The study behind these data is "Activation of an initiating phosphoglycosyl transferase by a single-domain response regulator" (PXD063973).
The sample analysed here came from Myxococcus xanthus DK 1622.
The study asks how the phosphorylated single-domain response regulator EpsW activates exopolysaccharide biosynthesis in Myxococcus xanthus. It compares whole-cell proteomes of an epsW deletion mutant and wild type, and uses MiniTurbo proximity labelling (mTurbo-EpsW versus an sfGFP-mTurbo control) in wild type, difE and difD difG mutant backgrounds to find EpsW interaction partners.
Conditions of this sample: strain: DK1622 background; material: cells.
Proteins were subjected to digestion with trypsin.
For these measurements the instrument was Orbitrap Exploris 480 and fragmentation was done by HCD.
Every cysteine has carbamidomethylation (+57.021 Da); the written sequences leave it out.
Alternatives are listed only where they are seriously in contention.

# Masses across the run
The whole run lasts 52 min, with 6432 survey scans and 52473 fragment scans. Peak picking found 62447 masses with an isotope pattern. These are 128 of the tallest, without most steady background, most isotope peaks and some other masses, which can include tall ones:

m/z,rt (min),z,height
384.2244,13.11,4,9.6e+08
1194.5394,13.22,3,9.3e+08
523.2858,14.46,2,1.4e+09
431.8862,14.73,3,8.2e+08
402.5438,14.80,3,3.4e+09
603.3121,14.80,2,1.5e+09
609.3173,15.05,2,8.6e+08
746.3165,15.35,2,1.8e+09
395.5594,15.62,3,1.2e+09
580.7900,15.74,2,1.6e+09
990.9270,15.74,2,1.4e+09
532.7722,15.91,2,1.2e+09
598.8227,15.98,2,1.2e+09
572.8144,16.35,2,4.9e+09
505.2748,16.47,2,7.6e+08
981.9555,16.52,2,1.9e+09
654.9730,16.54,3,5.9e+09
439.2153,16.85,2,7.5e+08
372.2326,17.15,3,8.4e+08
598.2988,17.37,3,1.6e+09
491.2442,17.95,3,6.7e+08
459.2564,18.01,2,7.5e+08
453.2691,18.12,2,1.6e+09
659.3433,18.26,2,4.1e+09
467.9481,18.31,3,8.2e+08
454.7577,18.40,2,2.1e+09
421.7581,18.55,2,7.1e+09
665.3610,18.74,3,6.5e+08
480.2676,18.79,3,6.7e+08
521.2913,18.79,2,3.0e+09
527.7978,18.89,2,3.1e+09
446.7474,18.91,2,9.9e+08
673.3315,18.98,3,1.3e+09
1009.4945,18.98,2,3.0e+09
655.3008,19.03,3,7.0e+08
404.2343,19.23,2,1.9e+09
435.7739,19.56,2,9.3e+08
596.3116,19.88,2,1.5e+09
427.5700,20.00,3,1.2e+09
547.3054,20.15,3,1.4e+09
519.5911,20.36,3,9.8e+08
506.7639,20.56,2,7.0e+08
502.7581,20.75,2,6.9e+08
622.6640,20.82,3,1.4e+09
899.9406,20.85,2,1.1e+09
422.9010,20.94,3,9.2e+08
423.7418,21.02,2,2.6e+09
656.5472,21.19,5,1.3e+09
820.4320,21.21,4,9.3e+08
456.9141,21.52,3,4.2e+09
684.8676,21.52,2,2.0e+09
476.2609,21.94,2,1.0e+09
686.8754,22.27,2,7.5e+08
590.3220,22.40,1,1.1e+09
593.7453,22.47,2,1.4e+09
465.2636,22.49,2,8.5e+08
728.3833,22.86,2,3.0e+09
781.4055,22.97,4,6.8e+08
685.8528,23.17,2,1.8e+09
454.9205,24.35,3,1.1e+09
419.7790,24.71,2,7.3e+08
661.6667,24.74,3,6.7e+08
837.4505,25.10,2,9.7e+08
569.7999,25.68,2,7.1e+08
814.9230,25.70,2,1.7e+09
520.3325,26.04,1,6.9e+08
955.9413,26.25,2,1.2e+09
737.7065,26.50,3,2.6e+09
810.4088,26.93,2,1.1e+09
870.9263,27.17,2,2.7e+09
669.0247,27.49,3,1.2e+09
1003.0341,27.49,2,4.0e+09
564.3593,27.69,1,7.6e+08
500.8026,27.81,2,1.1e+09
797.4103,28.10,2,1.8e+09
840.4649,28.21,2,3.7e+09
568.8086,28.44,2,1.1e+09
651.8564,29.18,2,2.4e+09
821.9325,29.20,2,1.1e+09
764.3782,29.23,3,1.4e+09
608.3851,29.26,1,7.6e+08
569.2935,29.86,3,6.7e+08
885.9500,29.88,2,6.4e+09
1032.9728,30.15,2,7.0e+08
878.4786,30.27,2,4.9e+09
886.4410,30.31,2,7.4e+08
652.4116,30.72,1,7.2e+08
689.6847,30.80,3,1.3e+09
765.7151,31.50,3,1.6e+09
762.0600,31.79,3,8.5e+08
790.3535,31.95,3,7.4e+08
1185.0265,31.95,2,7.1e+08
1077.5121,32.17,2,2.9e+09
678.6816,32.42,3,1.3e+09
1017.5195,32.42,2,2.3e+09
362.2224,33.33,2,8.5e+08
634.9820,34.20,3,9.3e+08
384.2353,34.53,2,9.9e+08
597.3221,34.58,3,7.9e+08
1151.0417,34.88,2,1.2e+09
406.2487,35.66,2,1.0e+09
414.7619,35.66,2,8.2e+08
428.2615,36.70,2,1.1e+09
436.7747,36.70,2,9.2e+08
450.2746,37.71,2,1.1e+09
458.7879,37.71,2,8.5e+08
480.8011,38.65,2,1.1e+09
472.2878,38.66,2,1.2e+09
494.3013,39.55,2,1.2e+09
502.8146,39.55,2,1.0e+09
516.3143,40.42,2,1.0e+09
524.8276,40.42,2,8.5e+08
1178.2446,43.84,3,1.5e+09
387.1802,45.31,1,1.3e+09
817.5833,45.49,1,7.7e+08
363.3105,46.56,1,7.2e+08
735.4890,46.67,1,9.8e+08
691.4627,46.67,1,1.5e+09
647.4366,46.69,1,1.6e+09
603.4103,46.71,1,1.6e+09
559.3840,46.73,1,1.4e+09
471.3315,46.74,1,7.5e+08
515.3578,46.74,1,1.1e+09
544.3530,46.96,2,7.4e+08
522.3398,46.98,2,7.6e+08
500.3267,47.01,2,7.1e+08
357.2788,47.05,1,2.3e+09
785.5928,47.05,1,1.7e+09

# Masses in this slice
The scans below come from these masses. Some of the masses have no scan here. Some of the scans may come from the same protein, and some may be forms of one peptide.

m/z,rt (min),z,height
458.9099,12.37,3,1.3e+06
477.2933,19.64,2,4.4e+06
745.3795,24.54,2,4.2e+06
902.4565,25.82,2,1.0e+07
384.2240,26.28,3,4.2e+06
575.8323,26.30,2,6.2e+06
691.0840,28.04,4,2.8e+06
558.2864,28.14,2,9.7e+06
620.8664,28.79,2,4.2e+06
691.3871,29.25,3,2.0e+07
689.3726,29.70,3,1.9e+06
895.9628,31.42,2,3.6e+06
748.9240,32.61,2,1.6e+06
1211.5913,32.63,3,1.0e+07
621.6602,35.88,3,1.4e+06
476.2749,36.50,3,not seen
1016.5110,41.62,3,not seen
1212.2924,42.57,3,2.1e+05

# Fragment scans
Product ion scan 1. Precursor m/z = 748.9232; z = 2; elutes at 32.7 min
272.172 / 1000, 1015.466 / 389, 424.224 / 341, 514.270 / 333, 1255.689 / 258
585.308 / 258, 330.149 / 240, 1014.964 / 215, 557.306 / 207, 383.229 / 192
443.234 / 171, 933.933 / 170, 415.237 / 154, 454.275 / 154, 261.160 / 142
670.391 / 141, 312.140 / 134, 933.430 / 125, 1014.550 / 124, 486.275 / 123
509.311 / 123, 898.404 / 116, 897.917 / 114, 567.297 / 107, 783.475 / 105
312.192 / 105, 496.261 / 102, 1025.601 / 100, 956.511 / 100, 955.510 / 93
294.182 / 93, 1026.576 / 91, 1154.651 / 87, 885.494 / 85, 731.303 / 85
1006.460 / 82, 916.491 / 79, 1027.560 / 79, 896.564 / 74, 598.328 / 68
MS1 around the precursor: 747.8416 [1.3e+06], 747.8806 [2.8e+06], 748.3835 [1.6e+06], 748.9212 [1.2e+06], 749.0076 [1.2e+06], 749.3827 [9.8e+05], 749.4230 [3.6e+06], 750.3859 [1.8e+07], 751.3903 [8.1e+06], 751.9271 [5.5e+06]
Ions assigned: y(2) 272.172, y(7)-H2O(2+) 383.229, y(4) 486.275, y(5) 557.306, y(6) 670.391, y(7) 783.475, y(8) 896.564, y(9) 1025.601, y(10) 1154.651, y(11) 1255.689
Peptide call: LQTEELLLAVDPR (confidence 0.99)

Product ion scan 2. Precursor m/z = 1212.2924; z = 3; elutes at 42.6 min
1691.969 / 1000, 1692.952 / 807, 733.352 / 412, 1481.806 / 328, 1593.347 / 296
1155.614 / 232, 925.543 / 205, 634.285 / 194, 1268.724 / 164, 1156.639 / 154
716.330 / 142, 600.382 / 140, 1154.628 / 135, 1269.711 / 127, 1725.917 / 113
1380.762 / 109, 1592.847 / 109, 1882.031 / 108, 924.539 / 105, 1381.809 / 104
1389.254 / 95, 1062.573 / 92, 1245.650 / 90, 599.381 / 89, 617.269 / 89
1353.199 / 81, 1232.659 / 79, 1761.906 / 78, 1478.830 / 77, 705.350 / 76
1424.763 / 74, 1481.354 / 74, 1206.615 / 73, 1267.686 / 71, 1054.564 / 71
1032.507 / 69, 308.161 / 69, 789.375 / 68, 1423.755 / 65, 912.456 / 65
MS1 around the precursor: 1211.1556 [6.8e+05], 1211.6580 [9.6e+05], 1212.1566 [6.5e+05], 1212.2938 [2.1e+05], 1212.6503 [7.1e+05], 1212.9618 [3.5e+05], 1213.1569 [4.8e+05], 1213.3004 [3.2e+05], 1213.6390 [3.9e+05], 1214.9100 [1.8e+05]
Ions assigned: b(7) 789.375, b(10) 1032.507, prec-NH3(3+) 1206.615, y(13) 1232.659, y(25)(2+) 1245.650, y(29)(2+) 1423.755, y(15) 1478.830, y(32)(2+) 1592.847, y(32)(2+)+i 1593.347, y(18) 1761.906
Peptide call: YGETPQLAATLLEEGAKTPADVFFAQDAGALGALAK (confidence 0.60); else something else (confidence 0.40)
Looks chimeric with: EVLEAGVDDLLITEPLDPLELK, charge 2, m/z 1211.16; its peaks: y(5) 599.381, y(8) 924.539, y(10) 1154.628, b(12) 1267.686

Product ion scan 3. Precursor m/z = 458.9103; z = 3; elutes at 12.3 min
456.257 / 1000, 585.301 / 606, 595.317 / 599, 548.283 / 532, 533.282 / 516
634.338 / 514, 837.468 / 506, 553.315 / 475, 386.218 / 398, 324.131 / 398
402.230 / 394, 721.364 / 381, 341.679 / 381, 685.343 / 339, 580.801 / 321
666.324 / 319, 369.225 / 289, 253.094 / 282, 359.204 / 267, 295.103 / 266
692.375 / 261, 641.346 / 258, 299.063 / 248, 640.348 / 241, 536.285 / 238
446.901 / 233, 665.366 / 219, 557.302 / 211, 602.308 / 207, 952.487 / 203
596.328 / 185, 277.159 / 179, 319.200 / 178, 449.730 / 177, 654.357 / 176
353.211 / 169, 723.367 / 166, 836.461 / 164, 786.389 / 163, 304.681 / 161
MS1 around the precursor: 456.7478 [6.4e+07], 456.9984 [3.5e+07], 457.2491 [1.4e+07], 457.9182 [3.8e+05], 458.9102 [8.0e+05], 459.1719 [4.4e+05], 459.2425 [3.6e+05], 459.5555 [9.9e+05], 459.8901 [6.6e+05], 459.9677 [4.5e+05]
Ions assigned: b(6)(2+) 277.159, y(3) 386.218, b(5) 456.257, y(4) 533.282, b(6)-NH3 536.285, b(6) 553.315, y(5) 634.338, b(7) 654.357, y(6) 721.364, b(8)-H2O 723.367
Peptide call: KAQGAPTSTFNRP (confidence 0.99)

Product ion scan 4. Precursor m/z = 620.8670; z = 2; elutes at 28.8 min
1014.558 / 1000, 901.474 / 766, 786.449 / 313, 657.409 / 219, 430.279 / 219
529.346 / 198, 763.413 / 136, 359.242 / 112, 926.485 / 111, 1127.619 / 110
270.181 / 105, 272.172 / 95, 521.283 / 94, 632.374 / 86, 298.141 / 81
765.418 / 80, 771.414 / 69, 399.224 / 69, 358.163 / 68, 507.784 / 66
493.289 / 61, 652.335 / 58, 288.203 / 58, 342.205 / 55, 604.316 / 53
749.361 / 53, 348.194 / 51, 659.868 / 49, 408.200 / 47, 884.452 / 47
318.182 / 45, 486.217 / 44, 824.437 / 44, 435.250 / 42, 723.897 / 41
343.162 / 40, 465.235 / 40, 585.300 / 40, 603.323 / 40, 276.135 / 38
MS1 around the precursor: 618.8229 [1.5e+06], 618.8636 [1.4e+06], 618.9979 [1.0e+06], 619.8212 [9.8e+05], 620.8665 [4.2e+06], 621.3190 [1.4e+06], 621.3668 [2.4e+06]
Ions assigned: y(2) 288.203, int. LLD 342.205, int. LDE 358.163, y(3) 359.242, y(4) 430.279, int. LDEQ 486.217, y(9)(2+) 507.784, y(5) 529.346, y(6) 657.409, y(7) 786.449, y(8)-NH3 884.452, y(8) 901.474, y(9) 1014.558
Peptide call: LLLDEQVAALR (confidence 0.99)

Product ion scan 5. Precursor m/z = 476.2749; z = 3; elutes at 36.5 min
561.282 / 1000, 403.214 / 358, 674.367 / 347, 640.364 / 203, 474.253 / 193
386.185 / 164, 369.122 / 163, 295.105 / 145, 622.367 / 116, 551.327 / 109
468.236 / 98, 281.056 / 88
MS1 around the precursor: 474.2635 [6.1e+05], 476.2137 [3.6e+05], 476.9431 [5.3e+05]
Ions assigned: y(3)-NH3 386.185, y(3) 403.214, y(4) 474.253, b(5)-H2O 551.327, y(5) 561.282, b(6)-H2O 622.367, b(6) 640.364, y(6) 674.367
Peptide call: QVLLDALISAPMR (confidence 0.90)

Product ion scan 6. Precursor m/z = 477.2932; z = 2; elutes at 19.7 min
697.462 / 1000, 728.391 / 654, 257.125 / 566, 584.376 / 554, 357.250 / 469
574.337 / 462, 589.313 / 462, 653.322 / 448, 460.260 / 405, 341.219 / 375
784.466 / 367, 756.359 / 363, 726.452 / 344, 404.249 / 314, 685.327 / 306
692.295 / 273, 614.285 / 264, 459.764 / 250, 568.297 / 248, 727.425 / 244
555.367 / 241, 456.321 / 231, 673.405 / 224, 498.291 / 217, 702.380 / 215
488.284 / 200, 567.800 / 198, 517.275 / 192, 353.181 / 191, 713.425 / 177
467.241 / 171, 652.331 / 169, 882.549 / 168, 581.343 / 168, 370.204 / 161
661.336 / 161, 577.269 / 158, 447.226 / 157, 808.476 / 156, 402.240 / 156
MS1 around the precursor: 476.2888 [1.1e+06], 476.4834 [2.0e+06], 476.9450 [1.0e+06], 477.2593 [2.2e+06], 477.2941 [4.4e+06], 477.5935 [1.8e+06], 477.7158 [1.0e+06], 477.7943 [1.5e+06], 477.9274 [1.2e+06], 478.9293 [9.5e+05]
Ions assigned: b(3) 257.125, int. LQV 341.219, b(4)-NH3 353.181, y(3) 357.250, b(4) 370.204, y(4) 456.321, y(5) 584.376, y(6) 697.462, y(8) 882.549
Peptide call: AGQLQVLPK (confidence 0.99)

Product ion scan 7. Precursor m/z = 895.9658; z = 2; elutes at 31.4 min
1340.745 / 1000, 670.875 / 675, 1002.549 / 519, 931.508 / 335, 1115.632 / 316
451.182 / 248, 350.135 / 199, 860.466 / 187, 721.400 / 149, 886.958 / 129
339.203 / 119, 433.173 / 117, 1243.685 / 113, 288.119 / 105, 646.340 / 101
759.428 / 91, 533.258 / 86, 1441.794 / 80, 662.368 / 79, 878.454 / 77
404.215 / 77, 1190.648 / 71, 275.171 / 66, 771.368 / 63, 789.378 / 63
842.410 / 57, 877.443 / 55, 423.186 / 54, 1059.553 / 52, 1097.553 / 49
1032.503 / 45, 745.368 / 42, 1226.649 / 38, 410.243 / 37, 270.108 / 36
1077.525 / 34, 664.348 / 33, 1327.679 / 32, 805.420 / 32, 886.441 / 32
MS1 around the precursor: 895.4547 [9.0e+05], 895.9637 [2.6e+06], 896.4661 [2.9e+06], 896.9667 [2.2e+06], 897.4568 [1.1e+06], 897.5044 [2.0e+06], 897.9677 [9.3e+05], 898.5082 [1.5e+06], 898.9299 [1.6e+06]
Ions assigned: int. GET-H2O 270.108, y(3) 275.171, int. GET 288.119, int. PQL 339.203, b(3) 350.135, y(4) 404.215, int. PQLA 410.243, a(4) 423.186, b(4)-H2O 433.173, b(4) 451.182, y(5) 533.258, y(6) 646.340, y(13)-NH3(2+) 662.368, y(13)(2+) 670.875, y(14)(2+) 721.400, y(7) 759.428, b(7)-H2O 771.368, b(7) 789.378, y(16)-H2O(2+) 805.420, b(8)-H2O 842.410, y(8) 860.466, prec-H2O(2+) 886.958, y(9) 931.508, y(10) 1002.549, b(10) 1032.503, y(11) 1115.632, y(12) 1243.685, y(13) 1340.745, y(14) 1441.794
Peptide call: YGETPQLAATLLEEGAK (confidence 0.99)

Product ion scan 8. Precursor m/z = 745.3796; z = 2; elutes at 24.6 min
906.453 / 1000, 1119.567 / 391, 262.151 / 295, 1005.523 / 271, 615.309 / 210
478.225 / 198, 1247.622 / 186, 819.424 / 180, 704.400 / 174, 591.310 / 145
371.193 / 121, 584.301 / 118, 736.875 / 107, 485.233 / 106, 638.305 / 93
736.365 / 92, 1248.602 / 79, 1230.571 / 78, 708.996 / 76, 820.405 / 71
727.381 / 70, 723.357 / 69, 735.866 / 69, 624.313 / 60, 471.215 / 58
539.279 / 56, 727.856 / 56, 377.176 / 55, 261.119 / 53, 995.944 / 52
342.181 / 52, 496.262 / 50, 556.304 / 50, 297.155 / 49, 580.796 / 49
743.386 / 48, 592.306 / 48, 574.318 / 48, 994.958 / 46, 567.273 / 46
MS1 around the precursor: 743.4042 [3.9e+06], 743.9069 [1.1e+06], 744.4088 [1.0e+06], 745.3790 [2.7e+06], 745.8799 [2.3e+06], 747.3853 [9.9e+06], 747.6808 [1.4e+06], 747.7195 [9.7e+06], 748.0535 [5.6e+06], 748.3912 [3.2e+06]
Ions assigned: y(2) 262.151, b(3) 371.193, y(3) 377.176, y(4) 478.225, b(4) 485.233, b(5)-NH3 567.273, b(5) 584.301, y(5) 591.310, y(11)-H2O(2+) 615.309, y(11)(2+) 624.313, y(6) 704.400, prec-H2O(2+) 736.365, prec-NH3(2+) 736.875, y(7) 819.424, y(8) 906.453, y(9) 1005.523, y(10) 1119.567, y(11) 1247.622
Peptide call: IEQNVSDLLTDSR (confidence 0.99)

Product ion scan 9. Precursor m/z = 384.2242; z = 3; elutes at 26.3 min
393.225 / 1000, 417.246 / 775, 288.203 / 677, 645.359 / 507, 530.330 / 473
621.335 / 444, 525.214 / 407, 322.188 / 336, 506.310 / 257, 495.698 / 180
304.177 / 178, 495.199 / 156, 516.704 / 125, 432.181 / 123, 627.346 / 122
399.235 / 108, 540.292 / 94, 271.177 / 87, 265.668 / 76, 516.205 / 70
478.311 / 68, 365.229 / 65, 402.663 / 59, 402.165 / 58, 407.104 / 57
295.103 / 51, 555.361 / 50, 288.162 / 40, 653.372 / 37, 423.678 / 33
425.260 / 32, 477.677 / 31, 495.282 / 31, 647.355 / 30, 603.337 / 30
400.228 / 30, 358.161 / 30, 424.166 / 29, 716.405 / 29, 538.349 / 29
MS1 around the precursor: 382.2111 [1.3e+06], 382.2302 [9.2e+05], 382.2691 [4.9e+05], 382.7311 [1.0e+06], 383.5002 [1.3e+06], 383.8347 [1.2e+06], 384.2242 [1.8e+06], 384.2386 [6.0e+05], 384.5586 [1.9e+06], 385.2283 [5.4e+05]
Ions assigned: y(4)(2+) 265.668, y(2)-NH3 271.177, y(2) 288.203, b(3)-H2O 304.177, b(3) 322.188, int. DLE 358.161, a(4) 365.229, b(4) 393.225, y(3)-H2O 399.235, y(3) 417.246, a(5) 478.311, b(5) 506.310, y(4) 530.330, b(6) 621.335, y(5)-H2O 627.346, y(5) 645.359, b(7)-H2O 716.405
Peptide call: HALALDLELR (confidence 0.99)

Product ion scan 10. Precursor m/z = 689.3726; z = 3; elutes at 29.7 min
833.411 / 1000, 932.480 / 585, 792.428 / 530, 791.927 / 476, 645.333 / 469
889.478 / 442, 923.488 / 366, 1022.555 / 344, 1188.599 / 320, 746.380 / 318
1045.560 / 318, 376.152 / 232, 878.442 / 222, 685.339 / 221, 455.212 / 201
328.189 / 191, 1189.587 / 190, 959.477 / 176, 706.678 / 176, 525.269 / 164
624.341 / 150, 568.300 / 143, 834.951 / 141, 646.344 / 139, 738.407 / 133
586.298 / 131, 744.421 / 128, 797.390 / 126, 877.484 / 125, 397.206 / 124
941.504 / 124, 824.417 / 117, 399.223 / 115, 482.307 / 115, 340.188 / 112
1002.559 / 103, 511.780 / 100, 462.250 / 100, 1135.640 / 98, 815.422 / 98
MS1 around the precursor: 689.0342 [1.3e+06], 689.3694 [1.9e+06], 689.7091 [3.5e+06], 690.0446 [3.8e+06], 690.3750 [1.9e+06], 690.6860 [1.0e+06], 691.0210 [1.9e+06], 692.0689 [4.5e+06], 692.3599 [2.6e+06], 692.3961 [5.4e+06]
Ions assigned: y(15)(2+) 791.927, y(15)(2+)+i 792.428, y(7) 815.422, y(18)-H2O(2+) 932.480, y(18)(2+) 941.504, y(9) 959.477
Peptide call: LAEGLPALDKVGSPDLDLSR (confidence 0.60); else something else (confidence 0.40)

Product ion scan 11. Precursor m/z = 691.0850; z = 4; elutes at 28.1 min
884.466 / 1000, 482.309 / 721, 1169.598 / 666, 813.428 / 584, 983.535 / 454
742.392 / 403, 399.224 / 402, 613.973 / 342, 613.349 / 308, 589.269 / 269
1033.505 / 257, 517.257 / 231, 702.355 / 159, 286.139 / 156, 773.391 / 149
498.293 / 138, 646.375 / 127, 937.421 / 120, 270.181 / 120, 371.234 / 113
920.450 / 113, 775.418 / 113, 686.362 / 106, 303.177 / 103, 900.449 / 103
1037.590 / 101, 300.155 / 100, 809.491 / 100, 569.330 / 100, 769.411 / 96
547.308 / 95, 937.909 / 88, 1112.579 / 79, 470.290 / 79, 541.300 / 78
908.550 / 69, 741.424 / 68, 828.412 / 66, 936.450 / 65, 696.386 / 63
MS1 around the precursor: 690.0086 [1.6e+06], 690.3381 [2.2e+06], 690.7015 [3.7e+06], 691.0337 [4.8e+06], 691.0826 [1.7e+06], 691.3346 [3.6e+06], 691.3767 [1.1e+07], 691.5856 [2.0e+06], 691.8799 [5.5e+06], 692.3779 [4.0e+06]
Ions assigned: none
Peptide call: none found
Several fragments fit a peptide of similar m/z: VLGEVAAEMPPLR, charge 2, m/z 691.37; its peaks: b(3) 270.181, b(4) 399.224, y(4) 482.309, b(5) 498.293, b(6) 569.330, y(5) 613.349, y(6) 742.392, b(8) 769.411, y(7) 813.428, y(8) 884.466, b(9) 900.449, y(9) 983.535, y(10) 1112.579, y(11) 1169.598

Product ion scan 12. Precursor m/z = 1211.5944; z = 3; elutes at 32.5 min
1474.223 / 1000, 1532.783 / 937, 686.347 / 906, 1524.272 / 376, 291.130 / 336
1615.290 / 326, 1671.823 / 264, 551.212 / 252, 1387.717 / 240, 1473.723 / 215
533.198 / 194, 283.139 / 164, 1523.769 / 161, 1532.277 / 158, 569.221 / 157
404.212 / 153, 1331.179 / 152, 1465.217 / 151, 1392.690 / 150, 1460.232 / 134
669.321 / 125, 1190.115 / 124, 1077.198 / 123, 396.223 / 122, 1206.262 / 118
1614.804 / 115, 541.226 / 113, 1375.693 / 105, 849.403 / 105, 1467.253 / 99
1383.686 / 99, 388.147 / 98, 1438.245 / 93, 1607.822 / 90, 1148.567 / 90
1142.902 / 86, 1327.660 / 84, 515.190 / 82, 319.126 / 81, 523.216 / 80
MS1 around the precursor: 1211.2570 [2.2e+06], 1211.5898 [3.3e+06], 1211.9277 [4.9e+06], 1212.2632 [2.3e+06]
Ions assigned: none
Peptide call: unassigned

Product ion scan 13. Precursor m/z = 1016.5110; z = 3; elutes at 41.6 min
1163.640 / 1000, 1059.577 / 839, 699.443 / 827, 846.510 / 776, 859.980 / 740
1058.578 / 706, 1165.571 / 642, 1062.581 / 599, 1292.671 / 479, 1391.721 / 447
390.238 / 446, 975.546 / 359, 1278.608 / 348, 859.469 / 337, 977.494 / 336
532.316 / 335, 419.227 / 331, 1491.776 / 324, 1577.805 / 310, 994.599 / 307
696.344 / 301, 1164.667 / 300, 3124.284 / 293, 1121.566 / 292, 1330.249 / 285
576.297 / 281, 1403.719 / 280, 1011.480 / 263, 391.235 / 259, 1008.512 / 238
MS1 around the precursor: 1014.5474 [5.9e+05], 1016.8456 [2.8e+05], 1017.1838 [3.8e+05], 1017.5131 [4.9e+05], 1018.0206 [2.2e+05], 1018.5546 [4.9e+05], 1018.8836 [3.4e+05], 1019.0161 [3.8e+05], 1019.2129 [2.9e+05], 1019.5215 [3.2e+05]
Ions assigned: y(4) 390.238, a(4) 391.235, b(4) 419.227, b(5) 532.316, y(7) 699.443, y(8) 846.510, y(9) 975.546, y(10) 1062.581, y(11) 1163.640, y(12) 1292.671, y(13)-NH3 1403.719, y(14) 1491.776
Peptide call: LAAYLLDADAQTYFAQETSEFPLVSGVK (confidence 0.90)

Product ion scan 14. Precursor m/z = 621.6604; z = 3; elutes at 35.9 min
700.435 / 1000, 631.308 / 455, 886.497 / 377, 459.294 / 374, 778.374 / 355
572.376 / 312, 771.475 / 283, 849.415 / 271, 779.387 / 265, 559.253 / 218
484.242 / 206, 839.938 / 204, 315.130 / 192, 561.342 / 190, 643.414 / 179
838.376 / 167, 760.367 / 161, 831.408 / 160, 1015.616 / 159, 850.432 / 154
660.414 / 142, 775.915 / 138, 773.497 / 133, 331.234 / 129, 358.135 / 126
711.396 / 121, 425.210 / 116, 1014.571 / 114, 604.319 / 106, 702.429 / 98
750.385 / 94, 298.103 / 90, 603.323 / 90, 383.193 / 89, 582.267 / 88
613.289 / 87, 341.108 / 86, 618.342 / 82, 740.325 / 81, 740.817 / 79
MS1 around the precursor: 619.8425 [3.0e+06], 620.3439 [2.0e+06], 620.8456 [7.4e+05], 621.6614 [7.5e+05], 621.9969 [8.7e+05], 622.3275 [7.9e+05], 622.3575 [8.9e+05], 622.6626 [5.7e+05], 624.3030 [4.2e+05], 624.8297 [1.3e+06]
Ions assigned: int. AQD 315.130, y(3) 331.234, int. PADV 383.193, y(5) 459.294, b(5) 484.242, y(6) 572.376, b(6) 631.308, y(7) 643.414, y(8) 700.435, a(7) 750.385, b(7)-H2O 760.367, y(9) 771.475, b(7) 778.374, b(8)-H2O 831.408, b(8) 849.415, y(10) 886.497, y(11) 1014.571
Peptide call: TPADVFFAQDAGALGALAK (confidence 0.99)

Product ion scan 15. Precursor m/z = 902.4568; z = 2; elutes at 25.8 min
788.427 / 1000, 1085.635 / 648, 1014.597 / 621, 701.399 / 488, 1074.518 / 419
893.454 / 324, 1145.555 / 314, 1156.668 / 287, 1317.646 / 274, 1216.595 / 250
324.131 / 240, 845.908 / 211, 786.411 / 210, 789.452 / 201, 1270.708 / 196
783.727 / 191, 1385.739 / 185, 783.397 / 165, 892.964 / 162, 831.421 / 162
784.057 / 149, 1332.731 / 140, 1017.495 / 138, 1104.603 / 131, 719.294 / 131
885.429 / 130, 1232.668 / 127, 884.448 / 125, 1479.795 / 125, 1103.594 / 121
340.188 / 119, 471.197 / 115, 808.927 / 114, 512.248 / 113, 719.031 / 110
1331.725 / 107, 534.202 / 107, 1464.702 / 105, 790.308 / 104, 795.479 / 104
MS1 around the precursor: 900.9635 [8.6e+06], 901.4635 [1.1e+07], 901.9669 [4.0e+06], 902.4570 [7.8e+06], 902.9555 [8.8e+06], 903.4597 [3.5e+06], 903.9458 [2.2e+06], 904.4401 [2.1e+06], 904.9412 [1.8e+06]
Ions assigned: b(3) 340.188, y(8) 831.421, y(17)(2+) 845.908, prec-H2O(2+) 893.454, y(10) 1017.495, y(11) 1074.518, y(12) 1145.555, y(13) 1216.595, y(14) 1317.646, y(15) 1464.702
Peptide call: LPEFTAAGGEAALSDAQR (confidence 0.90)
Looks chimeric with: MTWDNAALLSPETAKR, charge 2, m/z 902.46; its peaks: b(4) 534.202, y(6) 701.399, y(7) 788.427, y(9) 1014.597, y(10) 1085.635, y(11) 1156.668, y(12) 1270.708, y(13) 1385.739

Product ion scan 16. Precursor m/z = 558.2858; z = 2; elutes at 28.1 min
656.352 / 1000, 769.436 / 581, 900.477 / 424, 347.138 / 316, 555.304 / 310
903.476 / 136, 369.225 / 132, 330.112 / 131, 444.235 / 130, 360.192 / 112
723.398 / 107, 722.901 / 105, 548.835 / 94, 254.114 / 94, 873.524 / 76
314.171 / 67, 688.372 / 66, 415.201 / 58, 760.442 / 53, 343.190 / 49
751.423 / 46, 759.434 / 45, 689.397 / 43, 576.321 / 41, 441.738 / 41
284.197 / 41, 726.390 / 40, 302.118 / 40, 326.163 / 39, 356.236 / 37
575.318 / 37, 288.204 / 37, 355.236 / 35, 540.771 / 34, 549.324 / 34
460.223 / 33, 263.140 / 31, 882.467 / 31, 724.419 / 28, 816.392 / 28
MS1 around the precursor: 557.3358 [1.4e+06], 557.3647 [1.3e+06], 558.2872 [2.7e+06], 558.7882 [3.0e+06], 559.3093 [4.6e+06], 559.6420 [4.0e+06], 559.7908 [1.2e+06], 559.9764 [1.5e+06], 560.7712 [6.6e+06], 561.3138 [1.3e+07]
Ions assigned: b(3)-NH3 330.112, int. WR 343.190, b(3) 347.138, y(3) 369.225, y(7)-H2O(2+) 441.738, int. TWR 444.235, b(4) 460.223, y(4) 555.304, y(5) 656.352, y(6)-H2O 751.423, y(6) 769.436, y(7)-H2O 882.467, y(7) 900.477
Peptide call: TNMLTWRPP (confidence 0.99)

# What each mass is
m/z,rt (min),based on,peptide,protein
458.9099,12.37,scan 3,KAQGAPTSTFNRP,TIGR02270 family protein (Q1CWH3)
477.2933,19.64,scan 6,AGQLQVLPK,"Iron ABC transporter, periplasmic iron-binding protein (Q1DE87)"
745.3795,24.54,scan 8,IEQNVSDLLTDSR,malQ
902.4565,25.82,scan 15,LPEFTAAGGEAALSDAQR,malQ
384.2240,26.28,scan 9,HALALDLELR,TIGR02270 family protein (Q1CWH3)
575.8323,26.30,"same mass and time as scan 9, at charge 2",HALALDLELR,TIGR02270 family protein (Q1CWH3)
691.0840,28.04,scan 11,unlabelled,-
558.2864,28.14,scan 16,TNMLTWRPP,TIGR02270 family protein (Q1CWH3)
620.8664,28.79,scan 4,LLLDEQVAALR,dpp4
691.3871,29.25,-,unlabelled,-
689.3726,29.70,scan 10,LAEGLPALDKVGSPDLDLSR (uncertain),"Iron ABC transporter, periplasmic iron-binding protein (Q1DE87), if the peptide is right"
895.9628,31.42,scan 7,YGETPQLAATLLEEGAK,"Iron ABC transporter, periplasmic iron-binding protein (Q1DE87)"
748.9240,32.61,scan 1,LQTEELLLAVDPR,dpp4
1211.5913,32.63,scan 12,unlabelled,-
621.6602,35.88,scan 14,TPADVFFAQDAGALGALAK,"Iron ABC transporter, periplasmic iron-binding protein (Q1DE87)"
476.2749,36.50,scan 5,QVLLDALISAPMR,TIGR02270 family protein (Q1CWH3)
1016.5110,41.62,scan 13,LAAYLLDADAQTYFAQETSEFPLVSGVK,"Iron ABC transporter, periplasmic iron-binding protein (Q1DE87)"
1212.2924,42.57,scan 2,YGETPQLAATLLEEGAKTPADVFFAQDAGALGALAK (uncertain),"Iron ABC transporter, periplasmic iron-binding protein (Q1DE87), if the peptide is right"

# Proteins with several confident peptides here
- Scans 1 and 4: 2 peptides of Dipeptidyl peptidase IV (dpp4, Q1DEY9). These scans cover residues 341-353 and 600-610 of its 762 residues.
- Scans 3, 5, 9 and 16: 4 peptides of TIGR02270 family protein (MXAN_7137, Q1CWH3). These scans cover residues 2-10, 379-391, 394-403 and 425-437 of its 444 residues.
- Scans 6, 7, 13 and 14: 4 peptides of Iron ABC transporter, periplasmic iron-binding protein (MXAN_0770, Q1DE87). These scans cover residues 53-97 and 263-290 of its 327 residues. Scans 2 and 10 may belong here too.
- Scans 8 and 15: 2 peptides of 4-alpha-glucanotransferase (malQ, Q1CYD7). These scans cover residues 80-97 and 487-499 of its 516 residues.